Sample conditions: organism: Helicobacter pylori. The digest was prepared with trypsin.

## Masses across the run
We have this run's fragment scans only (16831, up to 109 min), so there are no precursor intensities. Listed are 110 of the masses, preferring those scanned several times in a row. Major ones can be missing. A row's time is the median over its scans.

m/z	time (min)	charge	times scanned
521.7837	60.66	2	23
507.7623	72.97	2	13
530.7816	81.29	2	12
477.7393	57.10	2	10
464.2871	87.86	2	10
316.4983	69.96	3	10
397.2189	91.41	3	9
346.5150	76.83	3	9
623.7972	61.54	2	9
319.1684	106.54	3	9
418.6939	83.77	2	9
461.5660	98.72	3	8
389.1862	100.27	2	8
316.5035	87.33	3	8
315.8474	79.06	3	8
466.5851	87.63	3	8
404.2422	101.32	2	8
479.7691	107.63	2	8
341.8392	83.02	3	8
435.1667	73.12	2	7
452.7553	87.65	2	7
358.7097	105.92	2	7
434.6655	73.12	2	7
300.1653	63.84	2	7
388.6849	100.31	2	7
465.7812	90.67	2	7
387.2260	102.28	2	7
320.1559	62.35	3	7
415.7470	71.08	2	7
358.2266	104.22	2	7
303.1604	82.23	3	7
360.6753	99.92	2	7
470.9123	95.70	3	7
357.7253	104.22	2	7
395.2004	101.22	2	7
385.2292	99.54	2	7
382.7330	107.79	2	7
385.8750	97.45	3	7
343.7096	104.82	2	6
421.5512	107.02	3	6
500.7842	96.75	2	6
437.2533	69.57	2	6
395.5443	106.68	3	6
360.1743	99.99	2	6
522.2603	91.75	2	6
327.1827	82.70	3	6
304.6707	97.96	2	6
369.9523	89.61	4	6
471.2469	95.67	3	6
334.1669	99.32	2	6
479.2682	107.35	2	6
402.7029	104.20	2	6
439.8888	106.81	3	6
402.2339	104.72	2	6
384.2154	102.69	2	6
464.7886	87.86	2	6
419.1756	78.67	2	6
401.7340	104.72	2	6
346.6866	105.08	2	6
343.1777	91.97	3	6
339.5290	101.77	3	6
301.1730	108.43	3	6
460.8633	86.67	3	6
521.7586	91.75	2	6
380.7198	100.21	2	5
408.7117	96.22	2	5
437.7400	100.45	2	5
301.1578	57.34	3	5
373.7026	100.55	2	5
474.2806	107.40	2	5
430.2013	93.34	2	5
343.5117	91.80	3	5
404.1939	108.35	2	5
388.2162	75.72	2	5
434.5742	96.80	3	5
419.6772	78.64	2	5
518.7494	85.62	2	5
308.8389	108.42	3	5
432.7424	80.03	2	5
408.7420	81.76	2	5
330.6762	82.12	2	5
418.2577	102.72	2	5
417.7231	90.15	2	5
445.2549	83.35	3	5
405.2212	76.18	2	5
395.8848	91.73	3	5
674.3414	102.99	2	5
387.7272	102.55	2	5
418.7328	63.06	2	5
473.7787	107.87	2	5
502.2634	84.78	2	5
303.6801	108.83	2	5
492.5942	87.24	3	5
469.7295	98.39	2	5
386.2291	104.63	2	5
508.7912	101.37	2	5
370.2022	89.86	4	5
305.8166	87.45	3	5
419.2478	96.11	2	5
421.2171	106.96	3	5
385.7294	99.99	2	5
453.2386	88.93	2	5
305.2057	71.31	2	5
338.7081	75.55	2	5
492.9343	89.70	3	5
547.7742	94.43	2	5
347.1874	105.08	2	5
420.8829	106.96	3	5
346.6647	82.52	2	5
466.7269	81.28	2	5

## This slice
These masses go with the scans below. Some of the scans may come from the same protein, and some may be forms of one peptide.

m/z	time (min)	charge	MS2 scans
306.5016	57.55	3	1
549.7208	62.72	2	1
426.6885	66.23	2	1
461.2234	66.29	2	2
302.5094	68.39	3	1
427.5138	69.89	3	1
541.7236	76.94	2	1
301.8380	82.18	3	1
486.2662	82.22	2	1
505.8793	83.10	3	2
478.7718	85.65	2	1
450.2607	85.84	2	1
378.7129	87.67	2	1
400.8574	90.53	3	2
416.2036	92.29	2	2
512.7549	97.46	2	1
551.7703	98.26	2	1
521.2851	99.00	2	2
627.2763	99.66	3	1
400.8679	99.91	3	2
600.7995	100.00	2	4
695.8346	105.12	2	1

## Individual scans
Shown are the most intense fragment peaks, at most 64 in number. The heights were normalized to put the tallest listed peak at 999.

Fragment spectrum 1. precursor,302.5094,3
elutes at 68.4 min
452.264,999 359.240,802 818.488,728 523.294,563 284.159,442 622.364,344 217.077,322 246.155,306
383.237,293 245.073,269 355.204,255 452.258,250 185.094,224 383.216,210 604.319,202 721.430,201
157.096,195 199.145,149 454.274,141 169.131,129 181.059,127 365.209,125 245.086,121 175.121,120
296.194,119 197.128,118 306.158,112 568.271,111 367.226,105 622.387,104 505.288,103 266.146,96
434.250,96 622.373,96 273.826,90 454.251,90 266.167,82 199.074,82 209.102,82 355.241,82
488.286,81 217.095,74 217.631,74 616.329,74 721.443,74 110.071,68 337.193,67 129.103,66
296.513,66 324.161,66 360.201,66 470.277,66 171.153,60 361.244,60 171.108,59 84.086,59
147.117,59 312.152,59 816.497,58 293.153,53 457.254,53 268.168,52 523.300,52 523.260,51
Sequences that fit:
1. SPVVAPAHK | 99%
From: Cytochrome bc complex cytochrome b subunit (RGC53_03880, A0AAW8XF19)
Annotation: 452.264 y4, 818.488 y8, 284.159 b3, 622.364 b7, 355.204 y3, 185.094 b2, 721.430 y7, 157.096 a2, 454.274 b5, 306.158 internal PAH, 266.146 b3-H2O, 434.250 y4-H2O, 110.071 Imm-H, 129.103 y1-H2O, 296.513 p-H2O+++, 268.168 internal VAP, 523.300 y5

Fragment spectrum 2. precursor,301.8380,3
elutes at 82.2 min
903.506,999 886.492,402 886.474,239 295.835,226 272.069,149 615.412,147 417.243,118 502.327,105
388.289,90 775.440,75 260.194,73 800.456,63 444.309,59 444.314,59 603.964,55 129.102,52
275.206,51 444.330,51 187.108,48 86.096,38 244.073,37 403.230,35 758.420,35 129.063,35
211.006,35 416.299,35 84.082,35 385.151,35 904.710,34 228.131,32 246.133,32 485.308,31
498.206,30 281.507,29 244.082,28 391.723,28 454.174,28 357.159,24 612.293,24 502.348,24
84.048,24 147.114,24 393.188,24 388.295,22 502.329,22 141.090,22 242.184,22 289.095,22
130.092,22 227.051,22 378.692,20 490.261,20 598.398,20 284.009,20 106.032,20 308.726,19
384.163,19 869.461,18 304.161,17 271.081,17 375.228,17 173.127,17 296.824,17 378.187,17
Sequences that fit:
1. QC(cam)LNLKK | 99%
From: a variant or close relative of Glucokinase (glk, O25731)
Annotation: 903.506 p, 295.835 p-H2O+++, 272.069 b2-NH3, 615.412 y5, 388.289 y3, 775.440 y6, 129.102 y1-H2O, 275.206 y2, 86.096 Imm-L/I, 758.420 y6-NH3, 385.151 b3-NH3, 485.308 y4-NH3, 498.206 b4-H2O, 612.293 b5-NH3, 147.114 y1, 502.329 y4, 289.095 b2, 598.398 y5-NH3, 384.163 b3-H2O, 271.081 b2-H2O

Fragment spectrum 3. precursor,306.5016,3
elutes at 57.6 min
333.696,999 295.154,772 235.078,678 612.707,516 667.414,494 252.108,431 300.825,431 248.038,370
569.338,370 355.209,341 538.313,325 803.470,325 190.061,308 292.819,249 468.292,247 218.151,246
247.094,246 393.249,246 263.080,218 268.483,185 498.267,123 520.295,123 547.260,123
Sequences that fit:
1. NHPTLHAK | 99%
From: Polyprenyl synthetase family protein (HGK51_04505, A0ABD7CD91)
Annotation: 333.696 y6++, 252.108 b2, 300.825 p-NH3+++, 569.338 y5, 355.209 y3, 468.292 y4, 218.151 y2

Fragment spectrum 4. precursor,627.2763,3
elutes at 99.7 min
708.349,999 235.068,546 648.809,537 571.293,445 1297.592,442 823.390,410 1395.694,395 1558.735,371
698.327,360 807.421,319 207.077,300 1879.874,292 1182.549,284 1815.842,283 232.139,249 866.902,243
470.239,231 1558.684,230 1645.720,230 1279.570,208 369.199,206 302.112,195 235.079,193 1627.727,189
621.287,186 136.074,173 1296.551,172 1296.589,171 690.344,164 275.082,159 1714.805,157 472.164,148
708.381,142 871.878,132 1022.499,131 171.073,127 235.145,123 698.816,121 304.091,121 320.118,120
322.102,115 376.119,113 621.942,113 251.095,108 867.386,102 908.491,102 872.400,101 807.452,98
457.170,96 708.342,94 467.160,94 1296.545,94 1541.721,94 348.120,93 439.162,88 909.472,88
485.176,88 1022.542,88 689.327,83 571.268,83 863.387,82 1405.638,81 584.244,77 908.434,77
Sequences that fit:
1. M(ox)SSYVNC(cam)NTVHTTHGR | 99%
From: OorB subunit of 2-oxoglutarate:acceptor oxidoreductase (oorB, O68229)
Annotation: 708.349 y6, 648.809 y11++, 571.293 y5, 823.390 y14++, 1558.735 y13, 698.327 y12++, 807.421 y7, 207.077 a2, 1182.549 y10, 232.139 y2, 866.902 y15++, 470.239 y4, 1645.720 y14, 1279.570 y11-NH3, 369.199 y3, 235.079 b2, 1627.727 y14-H2O, 136.074 Imm-Y, 1296.589 y11, 690.344 y6-H2O, 275.082 internal NC(cam), 1714.805 y15-H2O, 1022.499 y9, 304.091 b3-H2O, 322.102 b3, 467.160 b4-H2O, 1541.721 y13-NH3, 485.176 b4, 689.327 y12-H2O++, 584.244 b5

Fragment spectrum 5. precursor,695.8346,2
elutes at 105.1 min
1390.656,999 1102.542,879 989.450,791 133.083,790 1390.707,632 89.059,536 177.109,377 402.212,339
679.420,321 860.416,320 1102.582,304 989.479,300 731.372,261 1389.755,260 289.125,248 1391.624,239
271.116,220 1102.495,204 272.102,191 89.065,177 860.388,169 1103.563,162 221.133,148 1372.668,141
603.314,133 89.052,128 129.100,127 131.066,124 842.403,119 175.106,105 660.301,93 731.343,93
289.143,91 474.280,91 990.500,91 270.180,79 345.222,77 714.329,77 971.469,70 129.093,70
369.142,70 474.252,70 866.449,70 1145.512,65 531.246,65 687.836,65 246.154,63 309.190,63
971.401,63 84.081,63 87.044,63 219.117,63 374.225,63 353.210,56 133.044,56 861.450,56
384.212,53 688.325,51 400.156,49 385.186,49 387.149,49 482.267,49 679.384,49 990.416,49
Sequences that fit:
1. C(cam)KIEEQEEVAR | 99%
From: a variant or close relative of DNA polymerase III subunit alpha (dnaE, P56157)
Annotation: 1390.656 p, 1102.542 y9, 989.450 y8, 402.212 b3, 860.416 y7, 731.372 y6, 272.102 b2-NH3, 603.314 y5, 842.403 y7-H2O, 660.301 b5, 345.222 y3, 714.329 y6-NH3, 369.142 internal EEQ-H2O, 1145.512 b9, 246.154 y2, 84.081 Imm-K-NH3, 374.225 a3, 133.044 a1, 384.212 b3-H2O, 385.186 b3-NH3, 387.149 internal EEQ

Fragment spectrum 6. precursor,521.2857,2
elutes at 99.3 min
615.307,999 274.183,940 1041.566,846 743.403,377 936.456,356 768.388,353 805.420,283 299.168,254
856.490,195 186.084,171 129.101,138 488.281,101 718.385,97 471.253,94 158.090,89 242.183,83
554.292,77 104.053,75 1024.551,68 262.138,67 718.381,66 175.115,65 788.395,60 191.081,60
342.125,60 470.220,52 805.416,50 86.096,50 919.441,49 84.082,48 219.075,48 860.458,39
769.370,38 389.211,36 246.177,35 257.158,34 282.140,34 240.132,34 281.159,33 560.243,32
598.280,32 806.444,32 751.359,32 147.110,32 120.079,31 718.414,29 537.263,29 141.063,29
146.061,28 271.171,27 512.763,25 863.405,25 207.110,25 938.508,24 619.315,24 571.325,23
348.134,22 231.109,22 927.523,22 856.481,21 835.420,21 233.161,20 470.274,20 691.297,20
Sequences that fit:
1. NALKPEDVR | 99%
From: Beta-ketoacyl-[acyl-carrier-protein] synthase III (fabH, A0AAW9KNH3)
Annotation: 615.307 y5, 274.183 y2, 1041.566 p, 743.403 y6, 768.388 b7, 299.168 b3, 856.490 y7, 186.084 b2, 158.090 a2, 242.183 internal LK, 470.220 internal KPED, 86.096 Imm-L/I, 84.082 Imm-K-NH3, 389.211 y3, 257.158 y2-NH3, 282.140 b3-NH3, 281.159 b3-H2O, 598.280 y5-NH3, 751.359 b7-NH3, 271.171 a3, 927.523 y8

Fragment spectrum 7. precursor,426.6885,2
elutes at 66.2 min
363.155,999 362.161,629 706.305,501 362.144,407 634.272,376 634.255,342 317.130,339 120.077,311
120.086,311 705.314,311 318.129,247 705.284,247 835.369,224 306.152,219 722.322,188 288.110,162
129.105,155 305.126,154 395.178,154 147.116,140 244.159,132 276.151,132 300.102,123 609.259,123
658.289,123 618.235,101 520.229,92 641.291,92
Sequences that fit:
1. FANDEEK | 90%
From: Beta-ketoacyl-[acyl-carrier-protein] synthase III (fabH, A0AAW9KNH3)
Annotation: 634.272 y5, 705.314 y6, 147.116 y1, 276.151 y2, 520.229 y4

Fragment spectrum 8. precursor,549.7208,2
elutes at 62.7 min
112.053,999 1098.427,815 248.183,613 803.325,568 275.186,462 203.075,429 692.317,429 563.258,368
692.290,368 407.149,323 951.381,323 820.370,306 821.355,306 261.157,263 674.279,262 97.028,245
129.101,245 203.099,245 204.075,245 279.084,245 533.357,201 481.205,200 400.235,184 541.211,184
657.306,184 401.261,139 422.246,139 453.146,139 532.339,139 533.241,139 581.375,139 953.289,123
Sequences that fit:
1. M(ox)MQEAC(cam)ANK | 55%
2. MM(ox)QEAC(cam)ANK | 40%
From: Malonyl CoA-acyl carrier protein transacylase (fabD, A0ABD6HIH2)
Annotation for the first candidate: 803.325 y7-NH3, 563.258 y5, 692.290 y6, 407.149 b3, 820.370 y7, 261.157 y2, 674.279 y6-H2O, 129.101 y1-H2O, 279.084 b2, 541.211 p-NH3++

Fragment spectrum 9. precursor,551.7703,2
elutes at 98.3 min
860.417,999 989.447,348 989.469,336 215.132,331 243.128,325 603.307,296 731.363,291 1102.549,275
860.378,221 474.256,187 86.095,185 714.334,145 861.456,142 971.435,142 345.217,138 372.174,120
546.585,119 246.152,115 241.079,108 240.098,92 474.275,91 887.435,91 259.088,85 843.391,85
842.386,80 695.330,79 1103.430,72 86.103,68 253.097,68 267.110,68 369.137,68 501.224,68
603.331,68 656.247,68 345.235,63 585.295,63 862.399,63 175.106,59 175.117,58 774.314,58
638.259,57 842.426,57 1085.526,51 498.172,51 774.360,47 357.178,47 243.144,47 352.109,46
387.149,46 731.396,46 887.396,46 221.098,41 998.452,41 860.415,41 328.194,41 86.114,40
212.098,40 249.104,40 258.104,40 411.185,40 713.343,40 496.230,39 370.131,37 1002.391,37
Compared with scan 5, this peptide measures about 288.13 Da lighter. The peaks in common include scan 5's y2, y3, y5, y6, y7 and y8. Shifted by that mass: that scan's b5 to 372.174 (b3 here).
Sequences that fit:
1. IEEQEEVAR | 99%
From: a variant or close relative of DNA polymerase III subunit alpha (dnaE, P56157)
Annotation: 989.447 y8, 243.128 b2, 603.307 y5, 731.363 y6, 474.256 y4, 86.095 Imm-L/I, 714.334 y6-NH3, 971.435 y8-H2O, 345.217 y3, 372.174 b3, 246.152 y2, 843.391 y7-NH3, 842.386 y7-H2O, 369.137 internal EEQ-H2O, 585.295 y5-H2O, 175.117 y1, 357.178 y6-H2O++, 387.149 internal EEQ, 860.415 y7, 328.194 y3-NH3, 713.343 y6-H2O

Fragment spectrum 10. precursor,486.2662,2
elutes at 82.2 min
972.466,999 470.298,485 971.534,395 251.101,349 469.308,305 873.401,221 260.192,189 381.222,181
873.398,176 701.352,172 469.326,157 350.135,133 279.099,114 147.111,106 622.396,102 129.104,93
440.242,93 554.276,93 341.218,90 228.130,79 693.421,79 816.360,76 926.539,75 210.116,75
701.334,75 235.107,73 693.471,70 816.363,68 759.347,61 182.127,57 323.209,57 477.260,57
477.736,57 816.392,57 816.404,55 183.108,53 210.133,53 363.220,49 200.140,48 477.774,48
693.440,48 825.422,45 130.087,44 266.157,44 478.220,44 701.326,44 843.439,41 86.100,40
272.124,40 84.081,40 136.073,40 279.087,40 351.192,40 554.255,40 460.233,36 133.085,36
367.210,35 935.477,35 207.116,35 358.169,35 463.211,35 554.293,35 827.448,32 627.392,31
Sequences that fit:
1. DYAIKPHK | 95%
From: Phosphopentomutase (deoB, P56195)
Annotation: 251.101 a2, 381.222 y3, 350.135 b3, 279.099 b2, 147.111 y1, 622.396 y5, 477.260 p-H2O++, 693.440 y6, 825.422 b7, 130.087 y1-NH3, 84.081 Imm-K-NH3, 136.073 Imm-Y, 463.211 b4

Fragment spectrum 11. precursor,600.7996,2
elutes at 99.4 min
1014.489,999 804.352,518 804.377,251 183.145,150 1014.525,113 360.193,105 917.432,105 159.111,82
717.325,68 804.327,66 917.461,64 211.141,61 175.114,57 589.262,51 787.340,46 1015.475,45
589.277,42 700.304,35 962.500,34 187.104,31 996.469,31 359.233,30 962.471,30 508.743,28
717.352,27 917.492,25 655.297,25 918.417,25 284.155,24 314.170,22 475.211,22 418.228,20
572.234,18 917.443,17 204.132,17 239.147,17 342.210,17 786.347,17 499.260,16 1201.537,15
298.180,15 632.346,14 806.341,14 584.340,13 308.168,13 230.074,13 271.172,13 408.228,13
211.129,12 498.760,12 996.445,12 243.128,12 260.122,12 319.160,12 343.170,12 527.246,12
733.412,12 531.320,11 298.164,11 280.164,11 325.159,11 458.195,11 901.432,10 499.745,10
Sequences that fit:
1. SVPLSQNDGQR | 99%
From: a variant or close relative of Urease accessory protein UreF (ureF, A0A6F8EFB2)
Annotation: 1014.489 y9, 804.352 y7, 183.145 internal PL-CO, 360.193 y3, 159.111 a2, 717.325 y6, 211.141 internal PL, 175.114 y1, 589.262 y5, 787.340 y7-NH3, 700.304 y6-NH3, 187.104 b2, 996.469 y9-H2O, 655.297 internal PLSQND, 284.155 b3, 572.234 y5-NH3, 917.443 y8, 786.347 y7-H2O, 230.074 internal ND, 343.170 y3-NH3, 458.195 y4-NH3

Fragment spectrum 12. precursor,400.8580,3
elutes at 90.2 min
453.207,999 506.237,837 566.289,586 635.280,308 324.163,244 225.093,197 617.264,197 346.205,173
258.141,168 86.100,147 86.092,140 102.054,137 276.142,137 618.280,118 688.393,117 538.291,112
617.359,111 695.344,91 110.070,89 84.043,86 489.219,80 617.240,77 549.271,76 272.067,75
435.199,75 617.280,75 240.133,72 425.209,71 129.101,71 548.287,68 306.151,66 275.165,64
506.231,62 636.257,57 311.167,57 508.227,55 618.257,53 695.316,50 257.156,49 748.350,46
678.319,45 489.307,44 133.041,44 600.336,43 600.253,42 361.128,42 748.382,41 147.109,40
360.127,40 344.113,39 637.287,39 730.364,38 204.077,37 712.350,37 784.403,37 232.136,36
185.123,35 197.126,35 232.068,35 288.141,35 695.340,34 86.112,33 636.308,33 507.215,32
Sequences that fit:
1. HSVELEC(cam)AQK | 99%
From: 7-cyano-7-deazaguanine synthase (queC, O25356)
Annotation: 453.207 b4, 506.237 y4, 566.289 b5, 635.280 y5, 324.163 b3, 617.264 y5-H2O, 346.205 y3, 258.141 y2-NH3, 102.054 Imm-E, 110.070 Imm-H, 84.043 Imm-E-H2O, 489.219 y4-NH3, 435.199 b4-H2O, 129.101 y1-H2O, 548.287 b5-H2O, 306.151 b3-H2O, 618.257 y5-NH3, 730.364 y6-H2O, 695.340 b6

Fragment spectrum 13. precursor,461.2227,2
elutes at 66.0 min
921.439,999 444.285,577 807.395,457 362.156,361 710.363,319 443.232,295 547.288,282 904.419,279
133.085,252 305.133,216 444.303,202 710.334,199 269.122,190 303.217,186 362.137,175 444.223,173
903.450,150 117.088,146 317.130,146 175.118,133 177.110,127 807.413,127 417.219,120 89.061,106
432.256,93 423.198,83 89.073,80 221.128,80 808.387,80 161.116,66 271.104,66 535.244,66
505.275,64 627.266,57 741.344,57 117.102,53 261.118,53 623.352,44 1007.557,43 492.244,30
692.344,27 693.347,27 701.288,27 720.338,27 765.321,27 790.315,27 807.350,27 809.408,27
Sequences that fit:
1. NPYDEKR | 99%
From: DUF386 domain-containing protein (C2842_05305, A0AAC8N1Q8)
Annotation: 921.439 p, 807.395 y6, 547.288 y4, 710.334 y5, 303.217 y2, 175.118 y1, 432.256 y3, 692.344 y5-H2O

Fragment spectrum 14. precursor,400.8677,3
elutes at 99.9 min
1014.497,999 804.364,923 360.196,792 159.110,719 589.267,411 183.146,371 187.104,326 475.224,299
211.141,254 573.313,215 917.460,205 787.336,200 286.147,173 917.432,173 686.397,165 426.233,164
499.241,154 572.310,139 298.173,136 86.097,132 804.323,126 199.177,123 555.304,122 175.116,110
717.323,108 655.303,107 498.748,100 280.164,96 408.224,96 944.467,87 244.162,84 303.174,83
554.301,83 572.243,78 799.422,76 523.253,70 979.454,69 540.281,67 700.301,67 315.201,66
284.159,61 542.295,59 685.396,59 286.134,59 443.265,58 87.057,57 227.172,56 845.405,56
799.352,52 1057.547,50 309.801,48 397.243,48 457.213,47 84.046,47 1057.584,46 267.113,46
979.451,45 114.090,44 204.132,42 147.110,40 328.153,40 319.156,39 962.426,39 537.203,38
Same neutral mass as scan 11, in a different charge state and at about the same time. Shared peaks include that scan's b3, y1, y3, y5, y6, y7, y8 and y9.
Sequences that fit:
1. SVPLSQNDGQR | 99%
From: a variant or close relative of Urease accessory protein UreF (ureF, A0A6F8EFB2)
Annotation: 1014.497 y9, 804.364 y7, 360.196 y3, 159.110 a2, 589.267 y5, 187.104 b2, 475.224 y4, 787.336 y7-NH3, 286.147 y2-NH3, 917.432 y8, 426.233 internal PLSQ, 499.241 y9-NH3++, 298.173 internal PLS, 86.097 Imm-L/I, 175.116 y1, 717.323 y6, 655.303 internal PLSQND, 498.748 y9-H2O++, 280.164 internal PLS-H2O, 303.174 y2, 572.243 y5-NH3, 700.301 y6-NH3, 284.159 b3, 286.134 y5-H2O++, 397.243 b4, 457.213 y4-H2O

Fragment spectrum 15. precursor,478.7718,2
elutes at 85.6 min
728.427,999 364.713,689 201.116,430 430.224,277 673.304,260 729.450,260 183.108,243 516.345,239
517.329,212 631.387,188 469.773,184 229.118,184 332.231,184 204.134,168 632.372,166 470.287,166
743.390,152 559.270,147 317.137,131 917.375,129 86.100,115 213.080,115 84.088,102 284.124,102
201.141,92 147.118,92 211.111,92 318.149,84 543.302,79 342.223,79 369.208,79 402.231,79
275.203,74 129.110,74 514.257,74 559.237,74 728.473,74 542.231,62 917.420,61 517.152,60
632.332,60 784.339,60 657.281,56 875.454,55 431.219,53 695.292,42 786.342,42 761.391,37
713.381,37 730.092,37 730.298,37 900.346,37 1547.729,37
Sequences that fit:
1. EVPDAIKK(cam) | 45%
2. something unlisted | 55%
From: Small ribosomal subunit protein uS5 (rpsE, P66572), if the peptide is right
Annotation: 728.427 y6, 364.713 y6++, 516.345 y4, 631.387 y5, 469.773 p-H2O++, 229.118 b2, 332.231 y2, 204.134 y1, 284.124 internal PDA, 211.111 b2-H2O

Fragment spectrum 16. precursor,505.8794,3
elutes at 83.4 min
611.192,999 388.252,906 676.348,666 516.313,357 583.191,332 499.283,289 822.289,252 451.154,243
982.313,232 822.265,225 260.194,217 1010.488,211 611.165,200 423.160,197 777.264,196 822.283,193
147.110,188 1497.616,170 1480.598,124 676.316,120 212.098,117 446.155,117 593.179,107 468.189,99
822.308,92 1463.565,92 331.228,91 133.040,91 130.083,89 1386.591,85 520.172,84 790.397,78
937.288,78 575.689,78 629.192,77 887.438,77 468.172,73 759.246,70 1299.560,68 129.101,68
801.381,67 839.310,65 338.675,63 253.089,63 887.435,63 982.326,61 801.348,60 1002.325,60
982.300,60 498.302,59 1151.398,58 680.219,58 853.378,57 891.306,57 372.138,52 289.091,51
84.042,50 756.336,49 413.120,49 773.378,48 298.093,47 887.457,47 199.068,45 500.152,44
Sequences that fit:
1. ESDHC(cam)PNC(cam)QGALK | 99%
From: a variant or close relative of Proline--tRNA ligase (proS, P56124)
Annotation: 611.192 b5-H2O, 388.252 y4, 676.348 y6, 516.313 y5, 499.283 y5-NH3, 451.154 b4-H2O, 982.313 b8-H2O, 260.194 y2, 822.283 b7-H2O, 147.110 y1, 331.228 y3, 1386.591 y12, 790.397 y7, 629.192 b5, 887.438 y8, 1299.560 y11, 129.101 y1-H2O, 338.675 y6++, 413.120 internal DHC(cam), 199.068 b2-H2O, 500.152 internal SDHC(cam)

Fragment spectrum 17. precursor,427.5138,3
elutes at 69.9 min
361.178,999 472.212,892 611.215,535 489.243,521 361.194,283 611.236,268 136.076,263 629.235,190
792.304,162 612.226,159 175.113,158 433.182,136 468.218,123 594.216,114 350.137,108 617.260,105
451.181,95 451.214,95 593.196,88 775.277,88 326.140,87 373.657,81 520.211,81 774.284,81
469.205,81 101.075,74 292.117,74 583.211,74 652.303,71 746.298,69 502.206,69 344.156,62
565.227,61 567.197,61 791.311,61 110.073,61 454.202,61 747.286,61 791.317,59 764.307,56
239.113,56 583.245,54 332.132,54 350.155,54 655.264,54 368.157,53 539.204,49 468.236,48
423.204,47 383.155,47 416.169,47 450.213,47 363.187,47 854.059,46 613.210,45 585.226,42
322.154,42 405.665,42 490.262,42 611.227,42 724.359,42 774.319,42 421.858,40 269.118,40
Sequences that fit:
1. ETHTC(cam)YQGER | 99%
From: 7-cyano-7-deazaguanine synthase (queC, O25356)
Annotation: 361.178 y3, 472.212 y4-NH3, 489.243 y4, 136.076 Imm-Y, 629.235 b5, 792.304 b6, 774.284 b6-H2O, 469.205 b4, 652.303 y5, 344.156 y3-NH3, 110.073 Imm-H, 764.307 a6, 239.113 internal TH, 368.157 b3, 611.227 b5-H2O

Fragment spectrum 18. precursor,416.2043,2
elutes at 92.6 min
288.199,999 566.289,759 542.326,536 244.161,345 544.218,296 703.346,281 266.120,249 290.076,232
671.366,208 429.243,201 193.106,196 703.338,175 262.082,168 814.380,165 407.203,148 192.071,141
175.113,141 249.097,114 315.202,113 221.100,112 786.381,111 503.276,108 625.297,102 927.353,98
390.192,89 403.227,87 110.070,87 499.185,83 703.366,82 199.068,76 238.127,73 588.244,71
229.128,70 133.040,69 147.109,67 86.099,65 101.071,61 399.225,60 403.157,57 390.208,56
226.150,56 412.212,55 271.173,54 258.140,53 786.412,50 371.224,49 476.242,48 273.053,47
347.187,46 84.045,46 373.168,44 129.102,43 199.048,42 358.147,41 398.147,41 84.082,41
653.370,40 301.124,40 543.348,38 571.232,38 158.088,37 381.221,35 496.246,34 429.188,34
Sequences that fit:
1. C(cam)EINAPK | 99%
From: Glucokinase (glk, O25731)
Annotation: 542.326 y5, 244.161 y2, 290.076 b2, 671.366 y6, 429.243 y4, 262.082 a2, 407.203 p-H2O++, 315.202 y3, 499.185 b4-H2O, 588.244 b5, 133.040 a1, 147.109 y1, 86.099 Imm-L/I, 403.157 b3, 412.212 y4-NH3, 84.045 Imm-E-H2O, 129.102 y1-H2O, 653.370 y6-H2O

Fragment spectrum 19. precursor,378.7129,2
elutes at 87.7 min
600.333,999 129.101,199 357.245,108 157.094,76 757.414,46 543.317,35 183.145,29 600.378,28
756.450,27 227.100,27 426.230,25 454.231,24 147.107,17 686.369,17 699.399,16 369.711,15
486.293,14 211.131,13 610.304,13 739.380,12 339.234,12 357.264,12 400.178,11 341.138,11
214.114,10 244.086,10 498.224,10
Sequences that fit:
1. GVGGEPIK | 99%
From: DNA polymerase III subunit alpha (dnaE, P56157)
Annotation: 600.333 y6, 129.101 a2, 357.245 y3, 157.094 b2, 543.317 y5, 227.100 internal EP, 699.399 y7, 369.711 p-H2O++, 486.293 y4, 339.234 y3-H2O, 400.178 b5, 214.114 b3

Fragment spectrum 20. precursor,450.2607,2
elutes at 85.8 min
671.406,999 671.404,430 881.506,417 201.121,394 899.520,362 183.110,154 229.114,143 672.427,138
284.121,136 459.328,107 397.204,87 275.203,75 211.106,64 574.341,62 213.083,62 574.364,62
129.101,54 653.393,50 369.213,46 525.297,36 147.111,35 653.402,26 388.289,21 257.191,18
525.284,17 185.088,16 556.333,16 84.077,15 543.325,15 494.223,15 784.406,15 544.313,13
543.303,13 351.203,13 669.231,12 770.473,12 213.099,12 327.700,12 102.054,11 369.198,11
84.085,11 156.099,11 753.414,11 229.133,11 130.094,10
Sequences that fit:
1. EVPDAIKK | 99%
From: Small ribosomal subunit protein uS5 (rpsE, P66572)
Annotation: 671.406 y6, 201.121 a2, 899.520 p, 229.114 b2, 284.121 internal PDA, 459.328 y4, 397.204 internal PDAI, 275.203 y2, 211.106 b2-H2O, 574.364 y5, 129.101 y1-H2O, 525.297 internal PDAIK, 147.111 y1, 653.402 y6-H2O, 388.289 y3, 556.333 y5-H2O, 494.223 b5-H2O, 770.473 y7, 327.700 y6-NH3++, 102.054 a1, 753.414 b7

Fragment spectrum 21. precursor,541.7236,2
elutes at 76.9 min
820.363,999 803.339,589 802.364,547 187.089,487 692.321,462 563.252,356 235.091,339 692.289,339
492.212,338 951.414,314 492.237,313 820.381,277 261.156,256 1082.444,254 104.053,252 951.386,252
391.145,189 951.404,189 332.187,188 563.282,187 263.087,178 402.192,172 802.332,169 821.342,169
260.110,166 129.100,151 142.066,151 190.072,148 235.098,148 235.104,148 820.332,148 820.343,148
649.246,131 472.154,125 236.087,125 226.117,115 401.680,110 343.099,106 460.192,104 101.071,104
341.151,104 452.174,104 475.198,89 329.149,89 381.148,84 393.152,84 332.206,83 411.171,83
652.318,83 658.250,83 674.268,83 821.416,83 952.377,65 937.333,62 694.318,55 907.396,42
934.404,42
Sequences that fit:
1. MMQEAC(cam)ANK | 99%
From: Malonyl CoA-acyl carrier protein transacylase (fabD, A0ABD6HIH2)
Annotation: 820.363 y7, 803.339 y7-NH3, 802.364 y7-H2O, 563.252 y5, 235.091 a2, 261.156 y2, 1082.444 p, 104.053 Imm-M, 391.145 b3, 951.404 y8, 332.187 y3, 263.087 b2, 401.680 y7-H2O++, 101.071 Imm-Q, 475.198 y4-NH3

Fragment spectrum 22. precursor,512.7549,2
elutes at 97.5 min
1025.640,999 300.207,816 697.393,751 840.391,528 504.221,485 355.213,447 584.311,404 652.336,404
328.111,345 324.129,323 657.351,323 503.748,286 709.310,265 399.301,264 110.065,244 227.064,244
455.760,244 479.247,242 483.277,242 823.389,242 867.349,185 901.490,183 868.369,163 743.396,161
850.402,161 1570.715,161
Sequences that fit: no confident match

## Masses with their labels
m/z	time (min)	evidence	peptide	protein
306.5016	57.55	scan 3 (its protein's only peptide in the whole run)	NHPTLHAK	Polyprenyl synthetase family protein (A0ABD7CD91) (rests on one peptide)
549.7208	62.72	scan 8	M(ox)MQEAC(cam)ANK (site uncertain)	fabD
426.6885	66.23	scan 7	FANDEEK	fabH
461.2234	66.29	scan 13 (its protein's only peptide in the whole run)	NPYDEKR	DUF386 domain-containing protein (A0AAC8N1Q8) (rests on one peptide)
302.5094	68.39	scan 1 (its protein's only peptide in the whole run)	SPVVAPAHK	Cytochrome bc complex cytochrome b subunit (A0AAW8XF19) (rests on one peptide)
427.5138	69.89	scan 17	ETHTC(cam)YQGER	queC
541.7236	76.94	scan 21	MMQEAC(cam)ANK	fabD
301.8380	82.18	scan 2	QC(cam)LNLKK	a variant or close relative of glk
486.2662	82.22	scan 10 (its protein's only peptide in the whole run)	DYAIKPHK	deoB (rests on one peptide)
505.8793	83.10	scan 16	ESDHC(cam)PNC(cam)QGALK	a variant or close relative of proS
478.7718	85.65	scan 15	EVPDAIKK(cam) (only a guess)	rpsE, if the peptide is right
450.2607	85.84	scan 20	EVPDAIKK	rpsE
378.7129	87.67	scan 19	GVGGEPIK	dnaE
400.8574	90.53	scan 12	HSVELEC(cam)AQK	queC
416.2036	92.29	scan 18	C(cam)EINAPK	glk
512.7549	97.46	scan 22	no label	-
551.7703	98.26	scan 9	IEEQEEVAR	a variant or close relative of dnaE
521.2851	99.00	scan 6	NALKPEDVR	fabH
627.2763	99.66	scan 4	M(ox)SSYVNC(cam)NTVHTTHGR	oorB
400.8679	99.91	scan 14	SVPLSQNDGQR	a variant or close relative of ureF
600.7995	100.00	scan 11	SVPLSQNDGQR	a variant or close relative of ureF
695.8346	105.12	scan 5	C(cam)KIEEQEEVAR	a variant or close relative of dnaE

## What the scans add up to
- Scans 2 and 18: 2 peptides of Glucokinase (glk, O25731) or of its close relatives.
- Scans 5, 9 and 19: 3 peptides of DNA polymerase III subunit alpha (dnaE, P56157) or of its close relatives.
- Scans 6 and 7: 2 peptides of Beta-ketoacyl-[acyl-carrier-protein] synthase III (fabH, A0AAW9KNH3). These scans cover residues 46-52 and 242-250 of its 331 residues.
- Scans 12 and 17: 2 peptides of 7-cyano-7-deazaguanine synthase (queC, O25356). These scans cover residues 41-50 and 186-195 of its 226 residues.